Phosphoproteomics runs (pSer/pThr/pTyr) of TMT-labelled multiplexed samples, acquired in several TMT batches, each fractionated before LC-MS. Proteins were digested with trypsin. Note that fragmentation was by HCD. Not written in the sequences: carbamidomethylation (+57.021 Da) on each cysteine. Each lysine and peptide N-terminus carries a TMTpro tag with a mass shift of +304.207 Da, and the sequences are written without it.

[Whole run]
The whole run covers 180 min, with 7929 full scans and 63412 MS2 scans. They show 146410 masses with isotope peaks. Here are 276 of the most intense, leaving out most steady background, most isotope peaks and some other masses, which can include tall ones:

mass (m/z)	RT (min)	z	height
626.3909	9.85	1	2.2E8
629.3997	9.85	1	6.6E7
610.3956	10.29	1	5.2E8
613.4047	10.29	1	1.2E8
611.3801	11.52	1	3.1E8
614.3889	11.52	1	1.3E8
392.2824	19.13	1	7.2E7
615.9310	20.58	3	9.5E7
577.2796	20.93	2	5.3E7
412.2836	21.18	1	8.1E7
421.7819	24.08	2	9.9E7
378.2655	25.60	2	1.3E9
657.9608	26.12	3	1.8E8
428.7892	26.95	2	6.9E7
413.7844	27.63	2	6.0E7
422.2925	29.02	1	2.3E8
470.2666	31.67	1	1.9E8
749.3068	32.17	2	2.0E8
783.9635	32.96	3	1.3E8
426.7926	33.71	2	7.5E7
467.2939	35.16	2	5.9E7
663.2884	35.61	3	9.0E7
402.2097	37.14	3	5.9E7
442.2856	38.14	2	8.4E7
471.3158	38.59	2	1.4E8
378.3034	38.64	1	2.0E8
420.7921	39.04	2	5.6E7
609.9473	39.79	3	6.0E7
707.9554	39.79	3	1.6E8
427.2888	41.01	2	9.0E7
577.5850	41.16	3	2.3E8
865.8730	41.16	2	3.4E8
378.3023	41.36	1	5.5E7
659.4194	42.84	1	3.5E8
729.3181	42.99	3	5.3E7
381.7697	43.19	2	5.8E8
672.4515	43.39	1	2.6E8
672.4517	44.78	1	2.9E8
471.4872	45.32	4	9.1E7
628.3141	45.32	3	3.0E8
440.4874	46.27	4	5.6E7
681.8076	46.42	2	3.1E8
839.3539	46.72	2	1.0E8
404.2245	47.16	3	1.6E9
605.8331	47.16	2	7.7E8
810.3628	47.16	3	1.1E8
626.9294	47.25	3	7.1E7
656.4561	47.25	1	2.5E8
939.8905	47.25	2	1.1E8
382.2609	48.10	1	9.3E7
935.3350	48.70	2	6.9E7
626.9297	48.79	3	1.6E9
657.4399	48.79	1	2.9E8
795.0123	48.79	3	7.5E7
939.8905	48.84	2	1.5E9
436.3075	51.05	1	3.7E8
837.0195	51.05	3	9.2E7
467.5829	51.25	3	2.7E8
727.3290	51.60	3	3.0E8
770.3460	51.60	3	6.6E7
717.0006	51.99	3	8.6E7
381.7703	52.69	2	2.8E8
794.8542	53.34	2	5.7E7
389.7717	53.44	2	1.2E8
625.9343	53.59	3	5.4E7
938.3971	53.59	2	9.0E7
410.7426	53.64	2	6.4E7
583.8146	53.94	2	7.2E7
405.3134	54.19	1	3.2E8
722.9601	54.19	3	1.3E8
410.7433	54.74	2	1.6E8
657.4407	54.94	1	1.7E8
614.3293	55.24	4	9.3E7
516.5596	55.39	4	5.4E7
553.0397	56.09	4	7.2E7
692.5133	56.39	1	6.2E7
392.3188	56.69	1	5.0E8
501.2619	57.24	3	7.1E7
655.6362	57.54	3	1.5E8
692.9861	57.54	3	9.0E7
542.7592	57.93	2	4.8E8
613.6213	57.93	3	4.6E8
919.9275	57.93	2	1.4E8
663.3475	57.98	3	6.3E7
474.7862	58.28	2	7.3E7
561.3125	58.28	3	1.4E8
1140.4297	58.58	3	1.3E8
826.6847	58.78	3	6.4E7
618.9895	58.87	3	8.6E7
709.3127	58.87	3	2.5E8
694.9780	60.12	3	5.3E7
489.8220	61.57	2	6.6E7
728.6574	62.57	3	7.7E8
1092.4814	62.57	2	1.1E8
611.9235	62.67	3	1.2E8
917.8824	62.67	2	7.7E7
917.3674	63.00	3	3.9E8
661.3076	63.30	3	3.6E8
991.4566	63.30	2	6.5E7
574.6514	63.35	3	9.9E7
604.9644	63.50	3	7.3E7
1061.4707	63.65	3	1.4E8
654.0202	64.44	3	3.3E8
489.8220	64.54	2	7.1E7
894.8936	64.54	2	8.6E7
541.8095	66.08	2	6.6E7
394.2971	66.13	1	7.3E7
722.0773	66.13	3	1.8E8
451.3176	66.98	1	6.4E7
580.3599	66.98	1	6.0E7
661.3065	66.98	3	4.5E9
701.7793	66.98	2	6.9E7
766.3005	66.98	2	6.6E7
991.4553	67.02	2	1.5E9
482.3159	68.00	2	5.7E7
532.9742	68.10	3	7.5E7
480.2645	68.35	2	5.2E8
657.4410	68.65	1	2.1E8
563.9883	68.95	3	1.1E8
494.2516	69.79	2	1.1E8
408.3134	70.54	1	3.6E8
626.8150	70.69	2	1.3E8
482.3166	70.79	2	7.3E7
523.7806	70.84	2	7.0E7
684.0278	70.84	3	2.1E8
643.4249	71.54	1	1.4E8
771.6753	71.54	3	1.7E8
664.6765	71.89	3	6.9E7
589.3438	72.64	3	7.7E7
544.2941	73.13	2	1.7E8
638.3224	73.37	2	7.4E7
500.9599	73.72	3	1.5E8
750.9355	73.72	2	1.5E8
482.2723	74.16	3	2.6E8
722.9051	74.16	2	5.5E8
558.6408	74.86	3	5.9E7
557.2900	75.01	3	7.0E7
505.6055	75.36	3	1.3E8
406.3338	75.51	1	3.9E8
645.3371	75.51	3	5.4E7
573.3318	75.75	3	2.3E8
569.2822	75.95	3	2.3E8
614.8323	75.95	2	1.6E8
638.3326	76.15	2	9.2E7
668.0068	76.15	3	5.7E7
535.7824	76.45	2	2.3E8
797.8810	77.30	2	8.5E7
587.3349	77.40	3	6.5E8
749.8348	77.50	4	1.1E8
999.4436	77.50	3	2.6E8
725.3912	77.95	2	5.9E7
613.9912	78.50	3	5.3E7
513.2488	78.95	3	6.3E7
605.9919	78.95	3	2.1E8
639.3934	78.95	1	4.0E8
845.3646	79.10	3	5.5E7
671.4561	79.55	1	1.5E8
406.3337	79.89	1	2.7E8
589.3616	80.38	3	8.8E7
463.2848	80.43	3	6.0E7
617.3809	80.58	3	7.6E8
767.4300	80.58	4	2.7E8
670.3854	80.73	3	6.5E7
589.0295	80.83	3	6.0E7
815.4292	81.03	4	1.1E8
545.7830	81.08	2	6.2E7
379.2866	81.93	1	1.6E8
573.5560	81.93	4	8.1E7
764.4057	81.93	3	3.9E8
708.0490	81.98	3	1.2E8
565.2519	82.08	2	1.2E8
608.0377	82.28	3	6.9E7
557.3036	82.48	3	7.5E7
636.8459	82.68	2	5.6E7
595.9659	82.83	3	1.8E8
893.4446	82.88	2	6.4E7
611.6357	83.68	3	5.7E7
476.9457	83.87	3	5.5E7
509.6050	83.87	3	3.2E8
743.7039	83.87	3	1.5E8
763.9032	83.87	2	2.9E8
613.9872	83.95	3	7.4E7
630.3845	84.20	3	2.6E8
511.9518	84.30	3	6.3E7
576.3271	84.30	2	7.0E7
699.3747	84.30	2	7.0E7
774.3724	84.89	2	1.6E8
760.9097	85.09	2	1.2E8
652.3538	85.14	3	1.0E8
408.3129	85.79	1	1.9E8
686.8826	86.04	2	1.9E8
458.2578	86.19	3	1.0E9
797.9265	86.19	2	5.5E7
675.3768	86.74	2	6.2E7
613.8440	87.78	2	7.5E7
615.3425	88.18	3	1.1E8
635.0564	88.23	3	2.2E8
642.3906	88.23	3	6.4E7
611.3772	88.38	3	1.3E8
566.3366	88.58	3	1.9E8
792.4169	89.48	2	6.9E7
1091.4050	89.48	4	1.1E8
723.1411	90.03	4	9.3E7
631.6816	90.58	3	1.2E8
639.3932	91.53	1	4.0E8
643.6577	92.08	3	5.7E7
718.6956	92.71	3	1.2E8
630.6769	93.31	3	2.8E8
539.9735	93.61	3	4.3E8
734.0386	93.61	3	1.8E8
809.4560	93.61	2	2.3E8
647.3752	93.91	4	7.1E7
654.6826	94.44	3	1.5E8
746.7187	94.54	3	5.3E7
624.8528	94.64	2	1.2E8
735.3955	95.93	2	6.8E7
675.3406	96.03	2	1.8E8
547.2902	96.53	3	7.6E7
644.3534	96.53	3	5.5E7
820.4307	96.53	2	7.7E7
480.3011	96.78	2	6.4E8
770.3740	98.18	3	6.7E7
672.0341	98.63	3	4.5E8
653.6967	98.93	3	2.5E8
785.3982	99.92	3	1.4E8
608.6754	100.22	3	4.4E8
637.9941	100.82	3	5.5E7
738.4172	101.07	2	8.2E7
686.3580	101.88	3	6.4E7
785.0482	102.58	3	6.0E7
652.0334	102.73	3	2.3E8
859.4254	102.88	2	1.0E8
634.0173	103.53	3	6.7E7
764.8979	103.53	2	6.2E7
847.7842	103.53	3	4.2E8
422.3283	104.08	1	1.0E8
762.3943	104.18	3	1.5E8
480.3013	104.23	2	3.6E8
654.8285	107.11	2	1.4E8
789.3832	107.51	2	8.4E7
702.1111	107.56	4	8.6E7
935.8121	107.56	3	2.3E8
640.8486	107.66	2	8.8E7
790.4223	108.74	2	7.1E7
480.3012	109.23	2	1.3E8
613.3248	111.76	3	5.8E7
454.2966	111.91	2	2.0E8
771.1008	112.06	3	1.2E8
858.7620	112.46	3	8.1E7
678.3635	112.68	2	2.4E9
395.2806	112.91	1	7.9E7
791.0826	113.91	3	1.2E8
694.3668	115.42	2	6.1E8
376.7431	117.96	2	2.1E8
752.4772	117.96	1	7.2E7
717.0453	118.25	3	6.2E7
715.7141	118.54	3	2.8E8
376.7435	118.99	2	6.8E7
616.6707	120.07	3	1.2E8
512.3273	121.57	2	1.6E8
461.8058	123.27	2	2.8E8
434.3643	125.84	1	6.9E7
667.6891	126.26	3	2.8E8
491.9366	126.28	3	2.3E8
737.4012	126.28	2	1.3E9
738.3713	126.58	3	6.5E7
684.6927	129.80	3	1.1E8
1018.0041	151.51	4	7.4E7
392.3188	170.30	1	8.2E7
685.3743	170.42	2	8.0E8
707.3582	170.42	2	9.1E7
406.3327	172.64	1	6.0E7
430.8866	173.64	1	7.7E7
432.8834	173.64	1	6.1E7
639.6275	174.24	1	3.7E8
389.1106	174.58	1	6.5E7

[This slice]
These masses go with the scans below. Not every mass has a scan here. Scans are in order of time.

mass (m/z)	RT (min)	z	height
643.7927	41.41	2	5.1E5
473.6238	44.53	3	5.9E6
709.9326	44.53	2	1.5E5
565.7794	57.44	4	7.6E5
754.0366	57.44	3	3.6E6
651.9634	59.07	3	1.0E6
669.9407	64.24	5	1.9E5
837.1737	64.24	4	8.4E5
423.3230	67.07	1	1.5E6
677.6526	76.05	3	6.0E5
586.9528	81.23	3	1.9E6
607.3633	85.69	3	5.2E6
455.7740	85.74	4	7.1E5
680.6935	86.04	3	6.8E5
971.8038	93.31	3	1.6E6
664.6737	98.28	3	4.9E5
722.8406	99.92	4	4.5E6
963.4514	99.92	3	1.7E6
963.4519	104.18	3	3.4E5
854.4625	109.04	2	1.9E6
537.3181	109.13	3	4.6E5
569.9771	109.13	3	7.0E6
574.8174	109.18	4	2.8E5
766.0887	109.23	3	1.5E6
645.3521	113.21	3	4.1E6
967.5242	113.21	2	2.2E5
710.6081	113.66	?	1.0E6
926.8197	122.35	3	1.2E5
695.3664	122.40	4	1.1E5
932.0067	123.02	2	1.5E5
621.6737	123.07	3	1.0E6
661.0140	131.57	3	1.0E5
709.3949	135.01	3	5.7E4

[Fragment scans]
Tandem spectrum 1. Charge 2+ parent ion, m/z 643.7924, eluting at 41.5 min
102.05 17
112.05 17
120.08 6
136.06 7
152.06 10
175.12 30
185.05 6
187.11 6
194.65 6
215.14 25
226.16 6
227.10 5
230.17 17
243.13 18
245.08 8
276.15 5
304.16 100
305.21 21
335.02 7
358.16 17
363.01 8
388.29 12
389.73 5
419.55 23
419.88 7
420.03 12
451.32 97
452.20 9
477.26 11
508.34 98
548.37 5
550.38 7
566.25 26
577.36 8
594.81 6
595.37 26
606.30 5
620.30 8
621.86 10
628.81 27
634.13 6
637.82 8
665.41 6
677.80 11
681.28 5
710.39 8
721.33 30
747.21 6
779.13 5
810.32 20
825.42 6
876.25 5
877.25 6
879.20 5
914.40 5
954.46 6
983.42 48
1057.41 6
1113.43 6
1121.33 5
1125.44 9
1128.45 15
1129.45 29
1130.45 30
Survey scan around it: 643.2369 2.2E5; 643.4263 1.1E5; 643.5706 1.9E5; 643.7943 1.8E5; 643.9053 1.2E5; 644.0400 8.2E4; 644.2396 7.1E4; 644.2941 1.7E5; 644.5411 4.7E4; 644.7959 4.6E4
Ion assignments: 102.05 immonium E, 120.08 immonium F, 175.12 y1, 304.16 y2, 305.21 cleaved tag, 477.26 b2, 566.25 y4, 606.30 b3, 681.28 y5, 721.33 b4, 810.32 y6, 983.42 b6
Best hit: GDEDFDER [95%]

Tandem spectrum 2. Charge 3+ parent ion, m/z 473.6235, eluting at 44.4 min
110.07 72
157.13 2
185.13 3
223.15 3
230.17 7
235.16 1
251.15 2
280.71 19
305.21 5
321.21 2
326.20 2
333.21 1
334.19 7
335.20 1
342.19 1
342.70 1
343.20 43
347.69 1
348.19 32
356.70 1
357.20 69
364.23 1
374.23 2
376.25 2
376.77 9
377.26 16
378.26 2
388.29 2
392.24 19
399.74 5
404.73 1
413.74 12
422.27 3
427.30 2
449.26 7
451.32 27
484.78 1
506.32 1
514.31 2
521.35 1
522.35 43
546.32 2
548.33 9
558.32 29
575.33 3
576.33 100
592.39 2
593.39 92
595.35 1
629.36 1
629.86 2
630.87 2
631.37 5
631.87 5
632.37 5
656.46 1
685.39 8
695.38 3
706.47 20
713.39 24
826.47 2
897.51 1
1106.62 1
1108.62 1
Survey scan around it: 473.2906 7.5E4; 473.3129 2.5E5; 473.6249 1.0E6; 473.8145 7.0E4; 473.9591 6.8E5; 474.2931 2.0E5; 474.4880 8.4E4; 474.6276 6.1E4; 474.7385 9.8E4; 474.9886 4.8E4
Ion assignments: 110.07 immonium H, 157.13 internal IA-CO, 185.13 internal IA, 223.15 internal HI-CO, 251.15 internal HI, 305.21 cleaved tag, 348.19 b4-H2O^2, 357.20 b4^2, 392.24 b1, 404.73 b5-H2O^2, 413.74 b5^2, 422.27 y5^2, 449.26 b6^2, 451.32 y1, 484.78 b7^2, 514.31 y7^2, 522.35 y2, 548.33 a3, 558.32 b3-H2O, 576.33 b3, 593.39 y3, 685.39 a4, 695.38 b4-H2O, 706.47 y4, 713.39 b4, 826.47 b5, 897.51 b6
Best hit: SPSHIAAK [99%]

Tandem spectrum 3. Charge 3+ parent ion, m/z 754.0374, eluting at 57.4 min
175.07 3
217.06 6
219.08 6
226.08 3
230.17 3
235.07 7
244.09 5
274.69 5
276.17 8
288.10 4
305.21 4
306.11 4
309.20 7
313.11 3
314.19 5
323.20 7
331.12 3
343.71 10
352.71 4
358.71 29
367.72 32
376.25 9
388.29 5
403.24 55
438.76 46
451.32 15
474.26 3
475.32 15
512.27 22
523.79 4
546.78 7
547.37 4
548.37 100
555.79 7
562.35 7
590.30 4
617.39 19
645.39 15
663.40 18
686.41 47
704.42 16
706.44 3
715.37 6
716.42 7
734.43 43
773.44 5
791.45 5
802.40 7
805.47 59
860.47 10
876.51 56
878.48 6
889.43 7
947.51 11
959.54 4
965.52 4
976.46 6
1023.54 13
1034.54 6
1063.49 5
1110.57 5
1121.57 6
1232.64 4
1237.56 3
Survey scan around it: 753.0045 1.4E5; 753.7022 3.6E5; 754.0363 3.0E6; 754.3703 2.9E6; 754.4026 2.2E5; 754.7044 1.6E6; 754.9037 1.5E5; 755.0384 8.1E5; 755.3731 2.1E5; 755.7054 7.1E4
Ion assignments: 175.07 internal SS, 217.06 internal M[Oxidation]S-H2O, 219.08 internal AM[Oxidation], 235.07 internal M[Oxidation]S, 274.69 y2^2, 288.10 internal AM[Oxidation]S-H2O, 305.21 cleaved tag, 306.11 internal AM[Oxidation]S, 309.20 y3-H3PO4^2, 352.71 y4-H3PO4^2, 376.25 b1, 451.32 y1, 475.32 b2, 548.37 y2, 562.35 b3, 617.39 y3-H3PO4, 645.39 b4-H2O, 663.40 b4, 704.42 y4-H3PO4, 706.44 a5, 715.37 y3, 716.42 b5-H2O, 734.43 b5, 791.45 y5-H3PO4, 802.40 y4, 805.47 b6, 876.51 b7, 878.48 y6-H3PO4, 889.43 y5, 959.54 b8-CH4SO, 965.52 y7-H3PO4, 976.46 y6, 1023.54 b8, 1063.49 y7, 1110.57 b9, 1237.56 y9
Best hit: AVSTAAAM[Oxidation]SSSSSSS[Phospho]PK [99%]

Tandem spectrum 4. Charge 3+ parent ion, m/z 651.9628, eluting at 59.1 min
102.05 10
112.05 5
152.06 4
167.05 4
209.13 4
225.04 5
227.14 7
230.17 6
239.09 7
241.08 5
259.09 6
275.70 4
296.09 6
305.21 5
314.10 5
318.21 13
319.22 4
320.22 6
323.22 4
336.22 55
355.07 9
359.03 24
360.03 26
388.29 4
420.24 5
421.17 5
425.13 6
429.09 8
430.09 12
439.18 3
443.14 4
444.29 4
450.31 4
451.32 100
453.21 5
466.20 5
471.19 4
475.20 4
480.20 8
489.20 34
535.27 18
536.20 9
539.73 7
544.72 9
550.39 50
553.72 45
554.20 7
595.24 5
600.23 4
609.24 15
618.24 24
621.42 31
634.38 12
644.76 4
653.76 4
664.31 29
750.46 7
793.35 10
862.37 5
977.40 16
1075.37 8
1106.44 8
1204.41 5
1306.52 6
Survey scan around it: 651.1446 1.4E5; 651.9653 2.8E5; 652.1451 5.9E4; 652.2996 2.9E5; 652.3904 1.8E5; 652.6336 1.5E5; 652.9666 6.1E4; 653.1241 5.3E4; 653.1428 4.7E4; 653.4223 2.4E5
Ion assignments: 102.05 immonium E, 275.70 y2^2, 305.21 cleaved tag, 420.24 b1, 451.32 y1, 535.27 b2, 550.39 y2, 621.42 y3, 664.31 b3, 750.46 y4, 793.35 b4, 862.37 b5-H3PO4, 977.40 b6-H3PO4, 1075.37 b6, 1106.44 b7-H3PO4, 1204.41 b7, 1306.52 b9-H3PO4
Best hit: DDEES[Phospho]DEEAVK [99%]

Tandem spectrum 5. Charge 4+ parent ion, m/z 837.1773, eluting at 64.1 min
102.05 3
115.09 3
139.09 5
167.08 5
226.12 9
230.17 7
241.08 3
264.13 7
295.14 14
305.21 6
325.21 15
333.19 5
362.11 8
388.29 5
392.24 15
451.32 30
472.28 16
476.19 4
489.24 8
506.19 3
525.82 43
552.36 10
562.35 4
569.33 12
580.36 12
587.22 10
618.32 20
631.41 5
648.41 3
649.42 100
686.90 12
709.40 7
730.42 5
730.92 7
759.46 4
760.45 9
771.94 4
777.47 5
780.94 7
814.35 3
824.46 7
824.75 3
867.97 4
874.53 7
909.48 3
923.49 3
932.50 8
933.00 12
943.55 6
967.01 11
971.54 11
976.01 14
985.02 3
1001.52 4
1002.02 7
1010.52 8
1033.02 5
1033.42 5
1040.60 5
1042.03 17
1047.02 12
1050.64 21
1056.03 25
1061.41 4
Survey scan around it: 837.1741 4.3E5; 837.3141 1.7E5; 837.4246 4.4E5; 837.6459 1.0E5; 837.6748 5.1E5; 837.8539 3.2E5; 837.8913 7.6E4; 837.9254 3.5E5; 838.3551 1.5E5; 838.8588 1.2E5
Ion assignments: 102.05 immonium E, 226.12 internal PQ, 305.21 cleaved tag, 325.21 y3^2, 362.11 internal PPS[Phospho], 392.24 b1, 451.32 y1, 472.28 y6-H3PO4^2, 525.82 b4^2, 552.36 y2, 562.35 internal EK, 569.33 y8-H3PO4^2, 587.22 internal PPS[Phospho]PQ, 618.32 y8^2, 631.41 y3-H2O, 649.42 y3, 686.90 b7^2, 730.42 b8^2, 730.92 b8^2 isotope, 759.46 y4-H2O, 760.45 y4-NH3, 771.94 b9-H2O^2, 777.47 y4, 780.94 b9^2, 824.46 b10^2, 867.97 b11^2, 874.53 y5, 923.49 b12-H2O^2, 932.50 b12^2, 933.00 b12^2 isotope, 943.55 y6-H3PO4, 967.01 b13-H2O^2, 976.01 b13^2, 1040.60 y7-H3PO4, 1047.02 b14-H2O^2, 1050.64 b4, 1056.03 b14^2
Best hit: SPEKPPQSTSSESCPPS[Phospho]PQPTK [99%]

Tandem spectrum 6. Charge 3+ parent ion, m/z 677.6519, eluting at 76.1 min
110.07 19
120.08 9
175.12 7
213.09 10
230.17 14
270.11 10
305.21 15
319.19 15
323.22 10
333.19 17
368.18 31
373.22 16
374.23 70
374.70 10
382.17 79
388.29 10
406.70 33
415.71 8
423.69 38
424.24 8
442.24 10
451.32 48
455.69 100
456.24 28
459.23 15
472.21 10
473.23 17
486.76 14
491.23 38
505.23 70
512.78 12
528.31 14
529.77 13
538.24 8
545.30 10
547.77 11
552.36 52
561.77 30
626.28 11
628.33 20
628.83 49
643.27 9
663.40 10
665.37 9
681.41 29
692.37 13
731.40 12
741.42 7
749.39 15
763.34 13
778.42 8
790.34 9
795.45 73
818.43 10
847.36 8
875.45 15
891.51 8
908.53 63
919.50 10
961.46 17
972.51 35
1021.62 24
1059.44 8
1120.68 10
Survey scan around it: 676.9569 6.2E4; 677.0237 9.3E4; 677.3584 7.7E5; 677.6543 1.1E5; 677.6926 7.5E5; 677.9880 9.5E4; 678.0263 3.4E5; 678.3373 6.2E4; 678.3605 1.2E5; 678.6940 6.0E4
Ion assignments: 120.08 immonium F, 175.12 y1, 305.21 cleaved tag, 373.22 y3, 472.21 b1, 486.76 y10^2, 545.30 b4-H3PO4, 643.27 b4, 692.37 b5-H3PO4, 731.40 y7, 749.39 b6-H3PO4, 790.34 b5, 818.43 y8, 847.36 b6, 875.45 y9, 961.46 b8-H3PO4, 972.51 y10, 1059.44 b8
Best hit: S[Phospho]GGGFGPDPGSGTTVPTR [99%]

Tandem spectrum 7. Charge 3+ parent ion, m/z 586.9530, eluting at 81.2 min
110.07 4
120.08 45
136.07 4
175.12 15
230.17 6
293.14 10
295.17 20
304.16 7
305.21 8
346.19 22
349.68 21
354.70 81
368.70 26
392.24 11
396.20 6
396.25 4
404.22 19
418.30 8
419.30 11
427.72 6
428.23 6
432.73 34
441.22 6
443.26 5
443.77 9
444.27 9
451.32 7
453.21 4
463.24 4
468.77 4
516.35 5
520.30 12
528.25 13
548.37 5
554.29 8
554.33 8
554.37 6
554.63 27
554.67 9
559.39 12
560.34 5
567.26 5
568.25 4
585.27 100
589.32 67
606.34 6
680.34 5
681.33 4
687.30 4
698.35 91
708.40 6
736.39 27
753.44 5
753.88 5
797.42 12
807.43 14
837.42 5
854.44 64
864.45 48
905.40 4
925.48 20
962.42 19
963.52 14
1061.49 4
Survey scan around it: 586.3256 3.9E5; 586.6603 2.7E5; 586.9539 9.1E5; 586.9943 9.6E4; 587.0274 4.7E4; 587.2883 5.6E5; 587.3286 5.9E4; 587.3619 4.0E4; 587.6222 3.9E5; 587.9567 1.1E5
Ion assignments: 110.07 immonium H, 120.08 immonium F, 175.12 y1, 293.14 y5^2, 304.16 y2, 305.21 cleaved tag, 349.68 y6^2, 392.24 b1, 427.72 y8^2, 428.23 y8^2 isotope, 441.22 y3, 463.24 y9^2, 520.30 b2, 528.25 y4, 554.29 prec-H3PO4^3, 567.26 y5-H2O, 568.25 y5-NH3, 585.27 y5, 589.32 b3-H3PO4, 680.34 y6-H2O, 681.33 y6-NH3, 687.30 b3, 698.35 y6, 736.39 b4-H3PO4, 797.42 y7, 807.43 b5-H3PO4, 837.42 y8-NH3, 854.44 y8, 864.45 b6-H3PO4, 905.40 b5, 925.48 y9, 962.42 b6, 963.52 b7-H3PO4, 1061.49 b7
Best hit: SQS[Phospho]FAGVLGSHER [98%]

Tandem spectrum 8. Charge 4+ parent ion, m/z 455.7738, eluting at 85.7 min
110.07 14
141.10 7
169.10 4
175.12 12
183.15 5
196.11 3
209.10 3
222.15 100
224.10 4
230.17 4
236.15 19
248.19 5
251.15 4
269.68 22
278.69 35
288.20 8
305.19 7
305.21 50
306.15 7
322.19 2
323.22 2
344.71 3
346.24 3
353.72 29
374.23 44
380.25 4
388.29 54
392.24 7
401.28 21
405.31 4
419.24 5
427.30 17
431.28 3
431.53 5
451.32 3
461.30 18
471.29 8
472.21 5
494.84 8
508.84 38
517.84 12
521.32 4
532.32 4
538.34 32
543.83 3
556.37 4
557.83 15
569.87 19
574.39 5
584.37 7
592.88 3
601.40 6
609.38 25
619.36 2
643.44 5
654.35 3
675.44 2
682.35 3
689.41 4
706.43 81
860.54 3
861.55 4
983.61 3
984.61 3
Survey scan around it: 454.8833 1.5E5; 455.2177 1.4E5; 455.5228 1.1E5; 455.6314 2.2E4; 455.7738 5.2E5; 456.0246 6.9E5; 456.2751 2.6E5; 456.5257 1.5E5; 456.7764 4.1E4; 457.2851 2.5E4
Ion assignments: 110.07 immonium H, 141.10 internal PA-CO, 169.10 internal PA, 175.12 y1, 209.10 internal AH, 236.15 y6^3, 251.15 internal HL, 269.68 y4^2, 288.20 y2, 305.19 y5^2, 305.21 cleaved tag, 306.15 internal PAH, 322.19 internal AHL, 353.72 y6^2, 380.25 y7^3, 401.28 y3, 419.24 internal PAHL, 431.28 prec-H3PO4^4, 431.53 prec-H3PO4^4 isotope, 471.29 b2-H3PO4, 472.21 b1, 508.84 b4-H3PO4^2, 521.32 y4-NH3, 532.32 internal PAHLL, 538.34 y4, 557.83 b4^2, 569.87 y7^2, 584.37 b3-H3PO4, 592.88 b6-H3PO4^2, 601.40 internal KPA, 609.38 y5, 643.44 internal PLK, 654.35 a3, 682.35 b3, 689.41 y6-NH3, 706.43 y6
Best hit: S[Phospho]PLKPAHLLR [99%]

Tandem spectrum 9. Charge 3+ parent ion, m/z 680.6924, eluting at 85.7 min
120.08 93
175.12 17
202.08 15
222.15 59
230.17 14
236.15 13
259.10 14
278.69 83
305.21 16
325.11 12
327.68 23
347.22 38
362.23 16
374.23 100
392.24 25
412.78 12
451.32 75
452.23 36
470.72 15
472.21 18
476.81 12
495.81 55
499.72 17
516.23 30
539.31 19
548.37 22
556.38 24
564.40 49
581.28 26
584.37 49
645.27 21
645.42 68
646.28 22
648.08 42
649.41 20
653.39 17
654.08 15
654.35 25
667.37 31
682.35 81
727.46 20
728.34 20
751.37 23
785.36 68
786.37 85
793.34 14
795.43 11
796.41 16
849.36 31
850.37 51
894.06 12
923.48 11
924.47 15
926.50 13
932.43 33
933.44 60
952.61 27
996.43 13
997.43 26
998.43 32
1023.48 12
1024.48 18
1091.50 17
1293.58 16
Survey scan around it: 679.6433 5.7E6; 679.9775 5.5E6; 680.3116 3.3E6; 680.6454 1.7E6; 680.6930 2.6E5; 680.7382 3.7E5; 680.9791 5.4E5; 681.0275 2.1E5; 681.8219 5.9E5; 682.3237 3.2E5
Ion assignments: 120.08 immonium F, 305.21 cleaved tag, 392.24 b1, 451.32 y1, 539.31 b2, 564.40 y2, 667.37 b3, 727.46 y3, 796.41 b4, 924.47 b5
Best hit: SFQQ[Deamidated]QM[Oxidation]QNYLK [40%]; alternatively SFQQQM[Oxidation]Q[Deamidated]NYLK [25%]; alternatively SFQQQ[Deamidated]M[Oxidation]QNYLK [20%]; alternatively SFQQQM[Oxidation]QN[Deamidated]YLK [10%]

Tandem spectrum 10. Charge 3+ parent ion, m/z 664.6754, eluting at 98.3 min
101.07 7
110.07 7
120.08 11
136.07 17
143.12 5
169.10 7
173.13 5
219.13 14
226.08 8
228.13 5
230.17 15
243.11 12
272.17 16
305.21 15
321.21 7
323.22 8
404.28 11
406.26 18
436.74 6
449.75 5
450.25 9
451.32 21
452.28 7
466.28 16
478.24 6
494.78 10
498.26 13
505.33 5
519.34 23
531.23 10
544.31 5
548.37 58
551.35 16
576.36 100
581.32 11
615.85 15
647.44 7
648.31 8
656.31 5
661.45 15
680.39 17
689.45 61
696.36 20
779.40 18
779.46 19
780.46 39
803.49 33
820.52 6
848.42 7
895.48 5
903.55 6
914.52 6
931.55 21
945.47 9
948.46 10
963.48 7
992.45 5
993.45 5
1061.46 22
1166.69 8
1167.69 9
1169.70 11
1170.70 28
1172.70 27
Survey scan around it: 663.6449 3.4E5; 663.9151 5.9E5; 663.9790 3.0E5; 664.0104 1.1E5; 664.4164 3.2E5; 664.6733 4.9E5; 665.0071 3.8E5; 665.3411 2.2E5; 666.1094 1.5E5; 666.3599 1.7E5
Ion assignments: 101.07 immonium Q, 110.07 immonium H, 219.13 y2, 228.13 internal LN, 243.11 internal NQ, 305.21 cleaved tag, 406.26 b1, 478.24 internal PTHAA, 498.26 y5, 519.34 b2, 531.23 y10^2, 548.37 a3, 576.36 b3, 661.45 a4, 689.45 b4, 696.36 y7, 779.40 y8-H3PO4, 803.49 b5, 903.55 a6, 914.52 b6-NH3, 931.55 b6, 963.48 y10-H3PO4, 1061.46 y10
Best hit: TIGLNQPST[Phospho]PTHAASI [90%]; alternatively TIGLNQPS[Phospho]TPTHAASI [5%]

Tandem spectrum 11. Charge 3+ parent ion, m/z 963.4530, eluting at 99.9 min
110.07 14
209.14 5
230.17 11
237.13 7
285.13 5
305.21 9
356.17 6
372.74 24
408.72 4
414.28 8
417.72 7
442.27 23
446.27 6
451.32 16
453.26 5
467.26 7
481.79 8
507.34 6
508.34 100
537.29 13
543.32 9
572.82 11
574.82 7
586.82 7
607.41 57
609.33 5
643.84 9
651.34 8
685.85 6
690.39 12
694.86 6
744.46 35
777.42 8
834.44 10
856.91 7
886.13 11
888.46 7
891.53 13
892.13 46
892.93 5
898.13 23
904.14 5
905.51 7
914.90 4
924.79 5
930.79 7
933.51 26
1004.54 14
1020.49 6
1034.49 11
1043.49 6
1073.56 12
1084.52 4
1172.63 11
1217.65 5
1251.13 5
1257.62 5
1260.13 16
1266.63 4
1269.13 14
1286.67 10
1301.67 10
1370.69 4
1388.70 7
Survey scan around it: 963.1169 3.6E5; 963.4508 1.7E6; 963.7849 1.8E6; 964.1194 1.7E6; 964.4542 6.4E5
Ion assignments: 110.07 immonium H, 209.14 internal HV-CO, 237.13 internal HV, 285.13 internal FH, 305.21 cleaved tag, 356.17 internal AFH, 372.74 y4^2, 408.72 b5-H2O^2, 414.28 a1, 417.72 b5^2, 442.27 b1, 446.27 y5^2, 451.32 y1, 467.26 b6^2, 481.79 y6^2, 508.34 y2, 537.29 b8-H3PO4^2, 543.32 b2, 574.82 y8^2, 586.82 b9-H3PO4^2, 607.41 y3, 609.33 y9-H3PO4^2, 651.34 b10-H3PO4^2, 690.39 b3, 694.86 b11-H3PO4^2, 744.46 y4, 777.42 b4, 834.44 b5, 891.53 y5, 905.51 a6, 914.90 b15-H3PO4^2, 930.79 prec-H3PO4^3, 933.51 b6, 1004.54 b7, 1073.56 b8-H3PO4, 1172.63 b9-H3PO4, 1217.65 y9-H3PO4, 1301.67 b10-H3PO4, 1388.70 b11-H3PO4
Best hit: HTFSGVAS[Phospho]VESSS[Phospho]GEAFHVGK [95%]

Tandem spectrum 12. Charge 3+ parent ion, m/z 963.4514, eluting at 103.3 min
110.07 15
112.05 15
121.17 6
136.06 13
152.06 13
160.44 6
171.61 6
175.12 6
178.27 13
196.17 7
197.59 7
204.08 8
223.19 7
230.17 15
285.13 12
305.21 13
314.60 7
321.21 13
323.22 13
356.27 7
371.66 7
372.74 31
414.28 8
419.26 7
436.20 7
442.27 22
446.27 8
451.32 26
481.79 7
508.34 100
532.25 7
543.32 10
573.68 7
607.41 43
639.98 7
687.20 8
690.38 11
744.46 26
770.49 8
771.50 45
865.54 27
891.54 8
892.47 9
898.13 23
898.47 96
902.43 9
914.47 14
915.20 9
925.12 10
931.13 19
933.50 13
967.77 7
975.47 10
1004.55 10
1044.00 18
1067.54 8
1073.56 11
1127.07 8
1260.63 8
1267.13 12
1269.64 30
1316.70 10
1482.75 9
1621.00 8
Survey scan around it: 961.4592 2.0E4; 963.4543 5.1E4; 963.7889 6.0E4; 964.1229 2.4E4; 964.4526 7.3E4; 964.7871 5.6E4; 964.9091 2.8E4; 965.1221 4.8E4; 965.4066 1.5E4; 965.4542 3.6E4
Ion assignments: 110.07 immonium H, 305.21 cleaved tag, 372.74 y4^2, 414.28 a1, 442.27 b1, 446.27 y5^2, 451.32 y1, 481.79 y6^2, 508.34 y2, 543.32 b2, 607.41 y3, 690.38 b3, 744.46 y4, 891.54 y5, 933.50 b6, 1004.55 b7, 1073.56 b8-H3PO4
Best hit: HTFSGVAS[Phospho]VES[Phospho]SSGEAFHVGK [25%]; alternatively HTFSGVAS[Phospho]VESS[Phospho]SGEAFHVGK [20%]; alternatively HTFSGVAS[Phospho]VESSS[Phospho]GEAFHVGK [15%]; alternatively HTFSGVASVES[Phospho]S[Phospho]SGEAFHVGK [15%]

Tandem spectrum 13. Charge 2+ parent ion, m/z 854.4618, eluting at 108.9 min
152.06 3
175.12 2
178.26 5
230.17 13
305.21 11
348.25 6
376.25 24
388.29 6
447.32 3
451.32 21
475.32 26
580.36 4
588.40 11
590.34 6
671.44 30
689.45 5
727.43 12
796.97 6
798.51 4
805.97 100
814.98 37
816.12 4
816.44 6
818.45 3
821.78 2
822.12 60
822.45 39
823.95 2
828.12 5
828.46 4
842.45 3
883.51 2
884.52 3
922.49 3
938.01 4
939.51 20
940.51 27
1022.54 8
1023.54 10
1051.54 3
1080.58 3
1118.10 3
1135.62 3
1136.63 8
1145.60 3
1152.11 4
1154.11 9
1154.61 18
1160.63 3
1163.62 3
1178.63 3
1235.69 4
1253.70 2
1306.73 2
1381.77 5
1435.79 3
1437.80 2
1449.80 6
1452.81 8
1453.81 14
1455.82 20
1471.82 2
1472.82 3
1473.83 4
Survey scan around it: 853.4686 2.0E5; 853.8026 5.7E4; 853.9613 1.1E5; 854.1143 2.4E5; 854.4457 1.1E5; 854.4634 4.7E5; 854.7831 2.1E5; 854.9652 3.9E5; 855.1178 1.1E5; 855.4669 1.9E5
Ion assignments: 305.21 cleaved tag, 348.25 a1, 376.25 b1, 447.32 a2, 451.32 y1, 475.32 b2, 580.36 y2, 588.40 b3, 671.44 b4-H3PO4, 727.43 y3, 842.45 y4, 883.51 b6-H3PO4, 939.51 y5, 1022.54 y6-H3PO4, 1135.62 y7-H3PO4
Best hit: AVIT[Phospho]PDFEK [99%]

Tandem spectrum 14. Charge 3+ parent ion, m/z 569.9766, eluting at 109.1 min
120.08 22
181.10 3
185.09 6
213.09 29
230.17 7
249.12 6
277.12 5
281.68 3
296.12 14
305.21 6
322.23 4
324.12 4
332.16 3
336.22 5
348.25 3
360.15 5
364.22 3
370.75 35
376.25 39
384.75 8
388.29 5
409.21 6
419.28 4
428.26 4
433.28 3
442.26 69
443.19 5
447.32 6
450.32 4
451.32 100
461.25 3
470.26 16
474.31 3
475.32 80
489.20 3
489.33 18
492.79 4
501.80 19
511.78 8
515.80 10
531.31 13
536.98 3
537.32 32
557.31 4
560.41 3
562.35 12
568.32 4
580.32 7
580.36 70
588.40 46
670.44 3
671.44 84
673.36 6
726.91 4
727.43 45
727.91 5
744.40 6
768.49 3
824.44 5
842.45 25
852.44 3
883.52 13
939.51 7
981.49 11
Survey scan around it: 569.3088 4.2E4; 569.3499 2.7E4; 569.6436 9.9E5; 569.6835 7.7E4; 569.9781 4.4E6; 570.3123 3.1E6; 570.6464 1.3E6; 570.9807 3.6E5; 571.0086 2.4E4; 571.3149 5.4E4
The same neutral mass as scan 13, in a different charge state and at about the same time. Recurring here: that scan's b1, b2, b3, y1, y2, y3, y4 and y5.
Ion assignments: 120.08 immonium F, 185.09 internal PD-CO, 213.09 internal PD, 249.12 internal FE-CO, 277.12 internal FE, 281.68 y2-H2O^2, 305.21 cleaved tag, 348.25 a1, 360.15 internal PDF, 364.22 y3^2, 376.25 b1, 447.32 a2, 451.32 y1, 461.25 y5-H2O^2, 470.26 y5^2, 475.32 b2, 489.20 internal PDFE, 511.78 y6-H3PO4^2, 537.32 prec-H3PO4^3, 560.41 a3, 562.35 y2-H2O, 568.32 y7-H3PO4^2, 580.36 y2, 588.40 b3, 671.44 b4-H3PO4, 727.43 y3, 768.49 b5-H3PO4, 824.44 y4-H2O, 842.45 y4, 883.52 b6-H3PO4, 939.51 y5, 981.49 b6
Best hit: AVIT[Phospho]PDFEK [99%]

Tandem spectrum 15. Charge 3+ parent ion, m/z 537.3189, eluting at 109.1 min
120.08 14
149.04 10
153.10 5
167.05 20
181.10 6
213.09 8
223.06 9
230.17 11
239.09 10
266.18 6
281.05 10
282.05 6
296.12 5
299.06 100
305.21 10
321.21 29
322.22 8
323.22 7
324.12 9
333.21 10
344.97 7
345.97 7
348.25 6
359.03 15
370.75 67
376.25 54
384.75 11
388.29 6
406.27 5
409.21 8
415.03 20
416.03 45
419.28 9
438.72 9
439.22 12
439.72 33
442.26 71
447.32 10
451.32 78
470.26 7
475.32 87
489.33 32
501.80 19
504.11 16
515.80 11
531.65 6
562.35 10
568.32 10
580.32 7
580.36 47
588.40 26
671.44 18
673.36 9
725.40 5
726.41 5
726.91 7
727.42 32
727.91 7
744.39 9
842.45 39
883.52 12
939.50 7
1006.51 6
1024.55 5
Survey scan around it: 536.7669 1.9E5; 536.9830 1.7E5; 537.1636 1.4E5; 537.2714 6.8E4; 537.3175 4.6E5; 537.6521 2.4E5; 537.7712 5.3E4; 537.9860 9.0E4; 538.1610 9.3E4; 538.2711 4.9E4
Relative to scan 14, the neutral mass is about 97.97 Da lighter. Shared peaks include scan 14's b2, b3, y1, y2, y3, y4, y5 and y5^2. Moved by the same mass: scan 14's b6 to 883.52.
Ion assignments: 120.08 immonium F, 296.12 internal T[Dehydrated]PD, 305.21 cleaved tag, 348.25 a1, 376.25 b1, 409.21 internal IT[Dehydrated]PD, 447.32 a2, 451.32 y1, 470.26 y5^2, 475.32 b2, 562.35 y2-H2O, 568.32 y7^2, 580.36 y2, 588.40 b3, 671.44 b4, 727.42 y3, 842.45 y4, 883.52 b6, 939.50 y5
Best hit: AVIT[Dehydrated]PDFEK [90%]

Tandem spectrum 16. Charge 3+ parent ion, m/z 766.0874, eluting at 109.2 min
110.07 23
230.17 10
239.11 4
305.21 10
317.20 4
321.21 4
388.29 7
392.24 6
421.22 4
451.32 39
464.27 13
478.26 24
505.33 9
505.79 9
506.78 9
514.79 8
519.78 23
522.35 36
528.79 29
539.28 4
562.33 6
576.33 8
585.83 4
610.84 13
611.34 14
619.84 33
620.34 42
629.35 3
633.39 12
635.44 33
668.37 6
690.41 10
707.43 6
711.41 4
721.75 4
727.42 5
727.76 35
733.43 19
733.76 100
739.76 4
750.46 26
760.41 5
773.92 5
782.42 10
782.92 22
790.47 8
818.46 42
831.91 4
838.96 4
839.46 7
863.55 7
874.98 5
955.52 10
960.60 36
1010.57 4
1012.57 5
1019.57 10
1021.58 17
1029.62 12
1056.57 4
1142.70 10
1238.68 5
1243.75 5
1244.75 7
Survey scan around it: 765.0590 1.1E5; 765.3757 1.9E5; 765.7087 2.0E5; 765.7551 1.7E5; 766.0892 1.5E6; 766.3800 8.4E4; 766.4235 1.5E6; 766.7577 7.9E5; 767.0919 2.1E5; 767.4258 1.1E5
Ion assignments: 110.07 immonium H, 239.11 internal HT, 305.21 cleaved tag, 392.24 b1, 451.32 y1, 478.26 b6^2, 505.33 b2, 519.78 b7-H2O^2, 522.35 y2, 528.79 b7^2, 576.33 b8-H2O^2, 619.84 b9-H3PO4^2, 620.34 b9-H3PO4^2 isotope, 633.39 b3, 635.44 y3, 668.37 b10-H3PO4^2, 690.41 b4, 733.43 prec-H3PO4^3, 750.46 y4, 760.41 prec-NH3^3, 782.42 b12-H3PO4^2, 790.47 a5, 818.46 b5, 838.96 b13-H3PO4^2, 839.46 b13-H3PO4^2 isotope, 863.55 y5, 955.52 b6, 960.60 y6, 1029.62 y7-H3PO4, 1056.57 b7, 1142.70 y8-H3PO4, 1238.68 b9-H3PO4, 1243.75 y9-H3PO4, 1244.75 y9-H3PO4 isotope
Best hit: SIQGQHTIS[Phospho]PLDLAK [99%]

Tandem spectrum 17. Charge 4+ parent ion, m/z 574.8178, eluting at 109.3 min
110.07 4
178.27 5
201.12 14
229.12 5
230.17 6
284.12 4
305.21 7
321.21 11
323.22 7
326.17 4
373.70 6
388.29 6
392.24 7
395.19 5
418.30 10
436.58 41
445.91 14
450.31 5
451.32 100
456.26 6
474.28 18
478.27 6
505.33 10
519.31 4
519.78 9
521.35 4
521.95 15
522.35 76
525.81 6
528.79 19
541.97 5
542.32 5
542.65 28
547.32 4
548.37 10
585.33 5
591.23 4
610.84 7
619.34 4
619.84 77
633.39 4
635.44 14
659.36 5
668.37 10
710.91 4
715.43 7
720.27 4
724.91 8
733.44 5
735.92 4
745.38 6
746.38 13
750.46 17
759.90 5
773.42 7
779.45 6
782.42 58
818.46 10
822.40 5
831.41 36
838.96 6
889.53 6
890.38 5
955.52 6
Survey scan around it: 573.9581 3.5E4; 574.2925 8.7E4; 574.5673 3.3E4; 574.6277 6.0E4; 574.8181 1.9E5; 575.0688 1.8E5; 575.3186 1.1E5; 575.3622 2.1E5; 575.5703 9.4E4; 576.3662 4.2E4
Same neutral mass as scan 16, in a different charge state and at about the same time. Recurring here: scan 16's b5, b6, b6^2, b7^2, y1, y2, y3 and y4.
Ion assignments: 110.07 immonium H, 201.12 internal LD-CO, 229.12 internal LD, 305.21 cleaved tag, 326.17 internal PLD, 392.24 b1, 451.32 y1, 478.27 b6^2, 505.33 b2, 519.78 b7-H2O^2, 522.35 y2, 528.79 b7^2, 585.33 b8^2, 619.84 b9-H3PO4^2, 633.39 b3, 635.44 y3, 668.37 b10-H3PO4^2, 724.91 b11-H3PO4^2, 733.44 y4-NH3, 750.46 y4, 782.42 b12-H3PO4^2, 818.46 b5, 822.40 b12-H2O^2, 831.41 b12^2, 838.96 b13-H3PO4^2, 955.52 b6
Best hit: SIQGQHTIS[Phospho]PLDLAK [98%]

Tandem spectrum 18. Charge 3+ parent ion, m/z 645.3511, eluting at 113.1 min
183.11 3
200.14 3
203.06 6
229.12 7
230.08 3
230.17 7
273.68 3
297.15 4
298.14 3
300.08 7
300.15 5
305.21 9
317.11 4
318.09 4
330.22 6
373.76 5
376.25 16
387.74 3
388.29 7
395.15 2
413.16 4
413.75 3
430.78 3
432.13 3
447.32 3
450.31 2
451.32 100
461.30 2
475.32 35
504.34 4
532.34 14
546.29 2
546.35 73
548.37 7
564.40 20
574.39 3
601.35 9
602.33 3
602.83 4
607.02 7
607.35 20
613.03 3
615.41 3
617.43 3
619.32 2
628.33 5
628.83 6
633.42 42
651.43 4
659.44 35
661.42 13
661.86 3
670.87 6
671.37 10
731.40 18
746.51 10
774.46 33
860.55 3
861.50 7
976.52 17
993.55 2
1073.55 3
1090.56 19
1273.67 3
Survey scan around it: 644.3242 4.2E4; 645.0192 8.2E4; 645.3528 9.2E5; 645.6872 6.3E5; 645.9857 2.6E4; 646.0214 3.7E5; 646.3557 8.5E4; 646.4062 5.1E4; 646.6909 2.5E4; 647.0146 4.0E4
Ion assignments: 203.06 internal DS, 229.12 internal LD, 230.08 internal DN, 300.08 internal DSD-H2O, 300.15 internal ALD, 305.21 cleaved tag, 317.11 internal SDN, 318.09 internal DSD, 373.76 y4-H3PO4^2, 376.25 b1, 430.78 y5-H3PO4^2, 432.13 internal DSDN, 447.32 a2, 451.32 y1, 475.32 b2, 546.35 b3, 564.40 y2, 633.42 y3-H3PO4, 659.44 b4, 731.40 y3, 746.51 y4-H3PO4, 774.46 b5, 860.55 y5-H3PO4, 861.50 b6, 976.52 b7, 1073.55 y6, 1090.56 b8
Best hit: AVALDSDNIS[Phospho]LK [99%]

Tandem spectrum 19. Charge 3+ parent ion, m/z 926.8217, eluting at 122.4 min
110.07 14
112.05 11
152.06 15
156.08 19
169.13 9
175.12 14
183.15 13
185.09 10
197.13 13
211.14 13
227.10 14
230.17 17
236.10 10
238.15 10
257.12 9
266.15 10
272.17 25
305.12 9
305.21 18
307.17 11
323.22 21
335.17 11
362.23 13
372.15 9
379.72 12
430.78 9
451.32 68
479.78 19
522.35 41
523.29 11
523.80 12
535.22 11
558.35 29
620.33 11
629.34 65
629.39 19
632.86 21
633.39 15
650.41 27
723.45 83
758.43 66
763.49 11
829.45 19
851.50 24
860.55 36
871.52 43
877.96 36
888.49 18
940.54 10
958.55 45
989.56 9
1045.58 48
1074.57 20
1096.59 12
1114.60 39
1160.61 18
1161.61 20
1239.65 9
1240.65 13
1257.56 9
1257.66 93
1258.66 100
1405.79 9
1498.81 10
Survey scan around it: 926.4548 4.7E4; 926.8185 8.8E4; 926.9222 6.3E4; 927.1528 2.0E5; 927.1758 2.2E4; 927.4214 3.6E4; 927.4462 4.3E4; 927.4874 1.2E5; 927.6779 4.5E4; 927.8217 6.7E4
Ion assignments: 110.07 immonium H, 175.12 y1, 272.17 y2, 305.21 cleaved tag, 362.23 b1, 523.29 y9^2, 523.80 y9^2 isotope, 558.35 b3, 620.33 y11-NH3^2, 629.39 b4, 723.45 y6, 758.43 b5, 851.50 y7, 871.52 b6, 940.54 b7-H3PO4, 1045.58 y9, 1114.60 b9-H3PO4, 1239.65 y11-NH3, 1240.65 y11-NH3 isotope
Best hit: GPVAQ[Deamidated]LS[Phospho]SSPVLPNGHQPLLQPR isolated at M+1 [55%]; alternatively GPVAQLS[Phospho]SSPVLPN[Deamidated]GHQPLLQPR isolated at M+1 [10%]

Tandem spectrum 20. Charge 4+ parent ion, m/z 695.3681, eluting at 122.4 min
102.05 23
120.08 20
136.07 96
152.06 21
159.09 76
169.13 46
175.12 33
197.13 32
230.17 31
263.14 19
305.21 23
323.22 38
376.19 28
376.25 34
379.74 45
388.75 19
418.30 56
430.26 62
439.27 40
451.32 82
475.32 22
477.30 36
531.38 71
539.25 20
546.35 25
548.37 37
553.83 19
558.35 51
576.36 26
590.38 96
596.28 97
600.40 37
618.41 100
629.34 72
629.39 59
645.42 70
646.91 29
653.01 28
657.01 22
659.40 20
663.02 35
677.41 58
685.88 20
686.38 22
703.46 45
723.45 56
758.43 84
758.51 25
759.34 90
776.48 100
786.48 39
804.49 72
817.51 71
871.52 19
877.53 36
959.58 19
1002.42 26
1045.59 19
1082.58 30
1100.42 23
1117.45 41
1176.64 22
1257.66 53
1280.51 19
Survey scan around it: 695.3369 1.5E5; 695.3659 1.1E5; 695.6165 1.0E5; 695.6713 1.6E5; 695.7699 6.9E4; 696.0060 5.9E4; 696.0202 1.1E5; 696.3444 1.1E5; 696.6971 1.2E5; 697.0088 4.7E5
Ion assignments: none made
Best hit: unidentified

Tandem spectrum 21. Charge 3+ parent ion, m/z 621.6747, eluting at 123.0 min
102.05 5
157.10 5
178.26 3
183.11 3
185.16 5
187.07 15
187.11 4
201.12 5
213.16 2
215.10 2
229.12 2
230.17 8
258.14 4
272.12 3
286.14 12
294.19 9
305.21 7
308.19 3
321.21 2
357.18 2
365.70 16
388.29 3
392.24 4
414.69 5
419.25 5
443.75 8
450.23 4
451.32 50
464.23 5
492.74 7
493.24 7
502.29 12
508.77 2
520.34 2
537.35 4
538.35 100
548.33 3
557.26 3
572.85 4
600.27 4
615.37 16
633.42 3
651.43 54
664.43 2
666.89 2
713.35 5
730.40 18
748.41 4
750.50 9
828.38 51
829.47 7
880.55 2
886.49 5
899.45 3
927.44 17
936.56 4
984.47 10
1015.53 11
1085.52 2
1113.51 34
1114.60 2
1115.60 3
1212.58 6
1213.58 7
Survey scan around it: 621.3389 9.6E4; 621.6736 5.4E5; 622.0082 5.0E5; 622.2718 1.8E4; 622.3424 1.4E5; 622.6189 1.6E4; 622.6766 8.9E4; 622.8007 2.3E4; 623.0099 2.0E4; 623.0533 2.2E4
Ion assignments: 102.05 immonium E, 157.10 internal VG, 183.11 internal LS-H2O, 185.16 internal VL-CO, 187.07 internal GE, 187.11 internal DV-CO, 201.12 internal LS, 213.16 internal VL, 215.10 internal DV, 229.12 internal LD, 272.12 internal DVG, 286.14 internal VGE, 305.21 cleaved tag, 419.25 b1, 451.32 y1, 502.29 b2-H3PO4, 520.34 y2-H2O, 538.35 y2, 600.27 b2, 615.37 b3-H3PO4, 633.42 y3-H2O, 651.43 y3, 713.35 b3, 730.40 b4-H3PO4, 750.50 y4, 828.38 b4, 829.47 b5-H3PO4, 886.49 b6-H3PO4, 899.45 a5, 927.44 b5, 936.56 y6, 984.47 b6, 1015.53 b7-H3PO4, 1085.52 a7, 1113.51 b7, 1114.60 b8-H3PO4, 1212.58 b8, 1213.58 b8 isotope
Best hit: NT[Phospho]LDVGEVLSK [99%]

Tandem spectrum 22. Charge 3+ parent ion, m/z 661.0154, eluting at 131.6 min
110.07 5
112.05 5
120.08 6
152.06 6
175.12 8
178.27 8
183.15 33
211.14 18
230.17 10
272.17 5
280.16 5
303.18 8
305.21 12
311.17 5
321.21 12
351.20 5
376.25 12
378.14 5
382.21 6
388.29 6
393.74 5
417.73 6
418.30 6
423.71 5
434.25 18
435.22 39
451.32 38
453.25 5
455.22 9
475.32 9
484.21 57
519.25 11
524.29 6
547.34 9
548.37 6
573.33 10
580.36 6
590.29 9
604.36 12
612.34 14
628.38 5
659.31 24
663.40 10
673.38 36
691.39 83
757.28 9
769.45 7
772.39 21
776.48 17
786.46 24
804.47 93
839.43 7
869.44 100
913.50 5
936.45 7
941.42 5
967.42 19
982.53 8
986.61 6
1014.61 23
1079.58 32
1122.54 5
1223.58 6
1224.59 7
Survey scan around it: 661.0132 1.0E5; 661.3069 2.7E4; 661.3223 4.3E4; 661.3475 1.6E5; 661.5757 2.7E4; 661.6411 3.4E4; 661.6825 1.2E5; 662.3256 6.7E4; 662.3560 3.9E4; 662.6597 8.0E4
Ion assignments: 175.12 y1, 183.15 internal LP-CO, 211.14 internal LP, 303.18 y2, 305.21 cleaved tag, 378.14 internal PLS[Phospho], 434.25 b1, 435.22 y8-H3PO4^2, 484.21 y8^2, 519.25 y4, 547.34 b2, 590.29 y5, 604.36 b3, 659.31 y6-H3PO4, 663.40 a4, 673.38 b4-H2O, 691.39 b4, 757.28 y6, 772.39 y7-H3PO4, 776.48 a5, 786.46 b5-H2O, 804.47 b5, 869.44 y8-H3PO4, 967.42 y8, 982.53 y9-H3PO4, 986.61 a7, 1014.61 b7, 1079.58 y10-H3PO4
Best hit: ELGSLPLPLS[Phospho]ASEQR [98%]

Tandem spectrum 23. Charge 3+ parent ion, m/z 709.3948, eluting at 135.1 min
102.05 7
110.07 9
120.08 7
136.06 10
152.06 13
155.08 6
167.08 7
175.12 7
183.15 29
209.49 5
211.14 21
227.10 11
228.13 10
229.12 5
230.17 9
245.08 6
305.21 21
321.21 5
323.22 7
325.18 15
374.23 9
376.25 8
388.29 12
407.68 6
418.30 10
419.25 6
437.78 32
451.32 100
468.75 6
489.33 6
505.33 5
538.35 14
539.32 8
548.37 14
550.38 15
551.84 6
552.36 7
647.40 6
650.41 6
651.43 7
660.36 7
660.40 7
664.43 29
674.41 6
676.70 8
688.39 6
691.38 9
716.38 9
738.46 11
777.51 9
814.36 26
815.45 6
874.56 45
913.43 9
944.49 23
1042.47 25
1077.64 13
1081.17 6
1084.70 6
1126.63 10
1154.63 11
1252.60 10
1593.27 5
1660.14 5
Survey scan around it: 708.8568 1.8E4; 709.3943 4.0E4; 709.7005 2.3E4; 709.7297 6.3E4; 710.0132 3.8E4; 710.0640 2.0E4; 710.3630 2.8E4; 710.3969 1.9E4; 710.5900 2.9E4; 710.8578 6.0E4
Ion assignments: 102.05 immonium E, 183.15 internal PI-CO, 211.14 internal PI, 227.10 internal EP, 228.13 internal LN, 229.12 internal VE, 305.21 cleaved tag, 325.18 internal PLN, 437.78 y5^2, 451.32 y1, 550.38 y2, 647.40 y3-NH3, 664.43 y3, 716.38 b5-H3PO4, 777.51 y4, 814.36 b5, 815.45 b6-H3PO4, 874.56 y5, 913.43 b6, 944.49 b7-H3PO4, 1042.47 b7, 1084.70 y7, 1154.63 b9-H3PO4, 1252.60 b9
Best hit: S[Phospho]GDGIVEPIPLNVK [95%]

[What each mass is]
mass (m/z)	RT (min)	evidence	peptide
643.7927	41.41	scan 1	GDEDFDER
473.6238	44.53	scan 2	SPSHIAAK
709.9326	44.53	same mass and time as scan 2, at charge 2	SPSHIAAK
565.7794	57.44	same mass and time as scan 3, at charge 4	AVSTAAAM[Oxidation]SSSSSSS[Phospho]PK
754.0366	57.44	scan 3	AVSTAAAM[Oxidation]SSSSSSS[Phospho]PK
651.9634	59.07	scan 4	DDEES[Phospho]DEEAVK
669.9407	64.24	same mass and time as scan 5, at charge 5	SPEKPPQSTSSESCPPS[Phospho]PQPTK
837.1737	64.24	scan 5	SPEKPPQSTSSESCPPS[Phospho]PQPTK
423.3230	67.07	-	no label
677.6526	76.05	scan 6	S[Phospho]GGGFGPDPGSGTTVPTR
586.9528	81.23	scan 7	SQS[Phospho]FAGVLGSHER
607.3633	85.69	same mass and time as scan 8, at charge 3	S[Phospho]PLKPAHLLR
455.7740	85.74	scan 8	S[Phospho]PLKPAHLLR
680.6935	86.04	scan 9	SFQQ[Deamidated]QM[Oxidation]QNYLK (site uncertain)
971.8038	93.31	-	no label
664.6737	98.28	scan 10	TIGLNQPST[Phospho]PTHAASI (site uncertain)
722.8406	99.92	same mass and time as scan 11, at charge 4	HTFSGVAS[Phospho]VESSS[Phospho]GEAFHVGK
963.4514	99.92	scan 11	HTFSGVAS[Phospho]VESSS[Phospho]GEAFHVGK
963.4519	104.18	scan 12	HTFSGVAS[Phospho]VES[Phospho]SSGEAFHVGK (only a guess)
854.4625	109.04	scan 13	AVIT[Phospho]PDFEK
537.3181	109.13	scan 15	AVIT[Dehydrated]PDFEK
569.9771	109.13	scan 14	AVIT[Phospho]PDFEK
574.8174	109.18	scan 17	SIQGQHTIS[Phospho]PLDLAK
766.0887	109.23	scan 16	SIQGQHTIS[Phospho]PLDLAK
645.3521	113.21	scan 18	AVALDSDNIS[Phospho]LK
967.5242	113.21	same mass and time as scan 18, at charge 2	AVALDSDNIS[Phospho]LK
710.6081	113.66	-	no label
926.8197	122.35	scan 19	GPVAQ[Deamidated]LS[Phospho]SSPVLPNGHQPLLQPR isolated at M+1 (uncertain)
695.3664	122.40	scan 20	no label
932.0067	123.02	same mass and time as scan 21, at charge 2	NT[Phospho]LDVGEVLSK
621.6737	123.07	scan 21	NT[Phospho]LDVGEVLSK
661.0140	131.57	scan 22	ELGSLPLPLS[Phospho]ASEQR
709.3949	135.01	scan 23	S[Phospho]GDGIVEPIPLNVK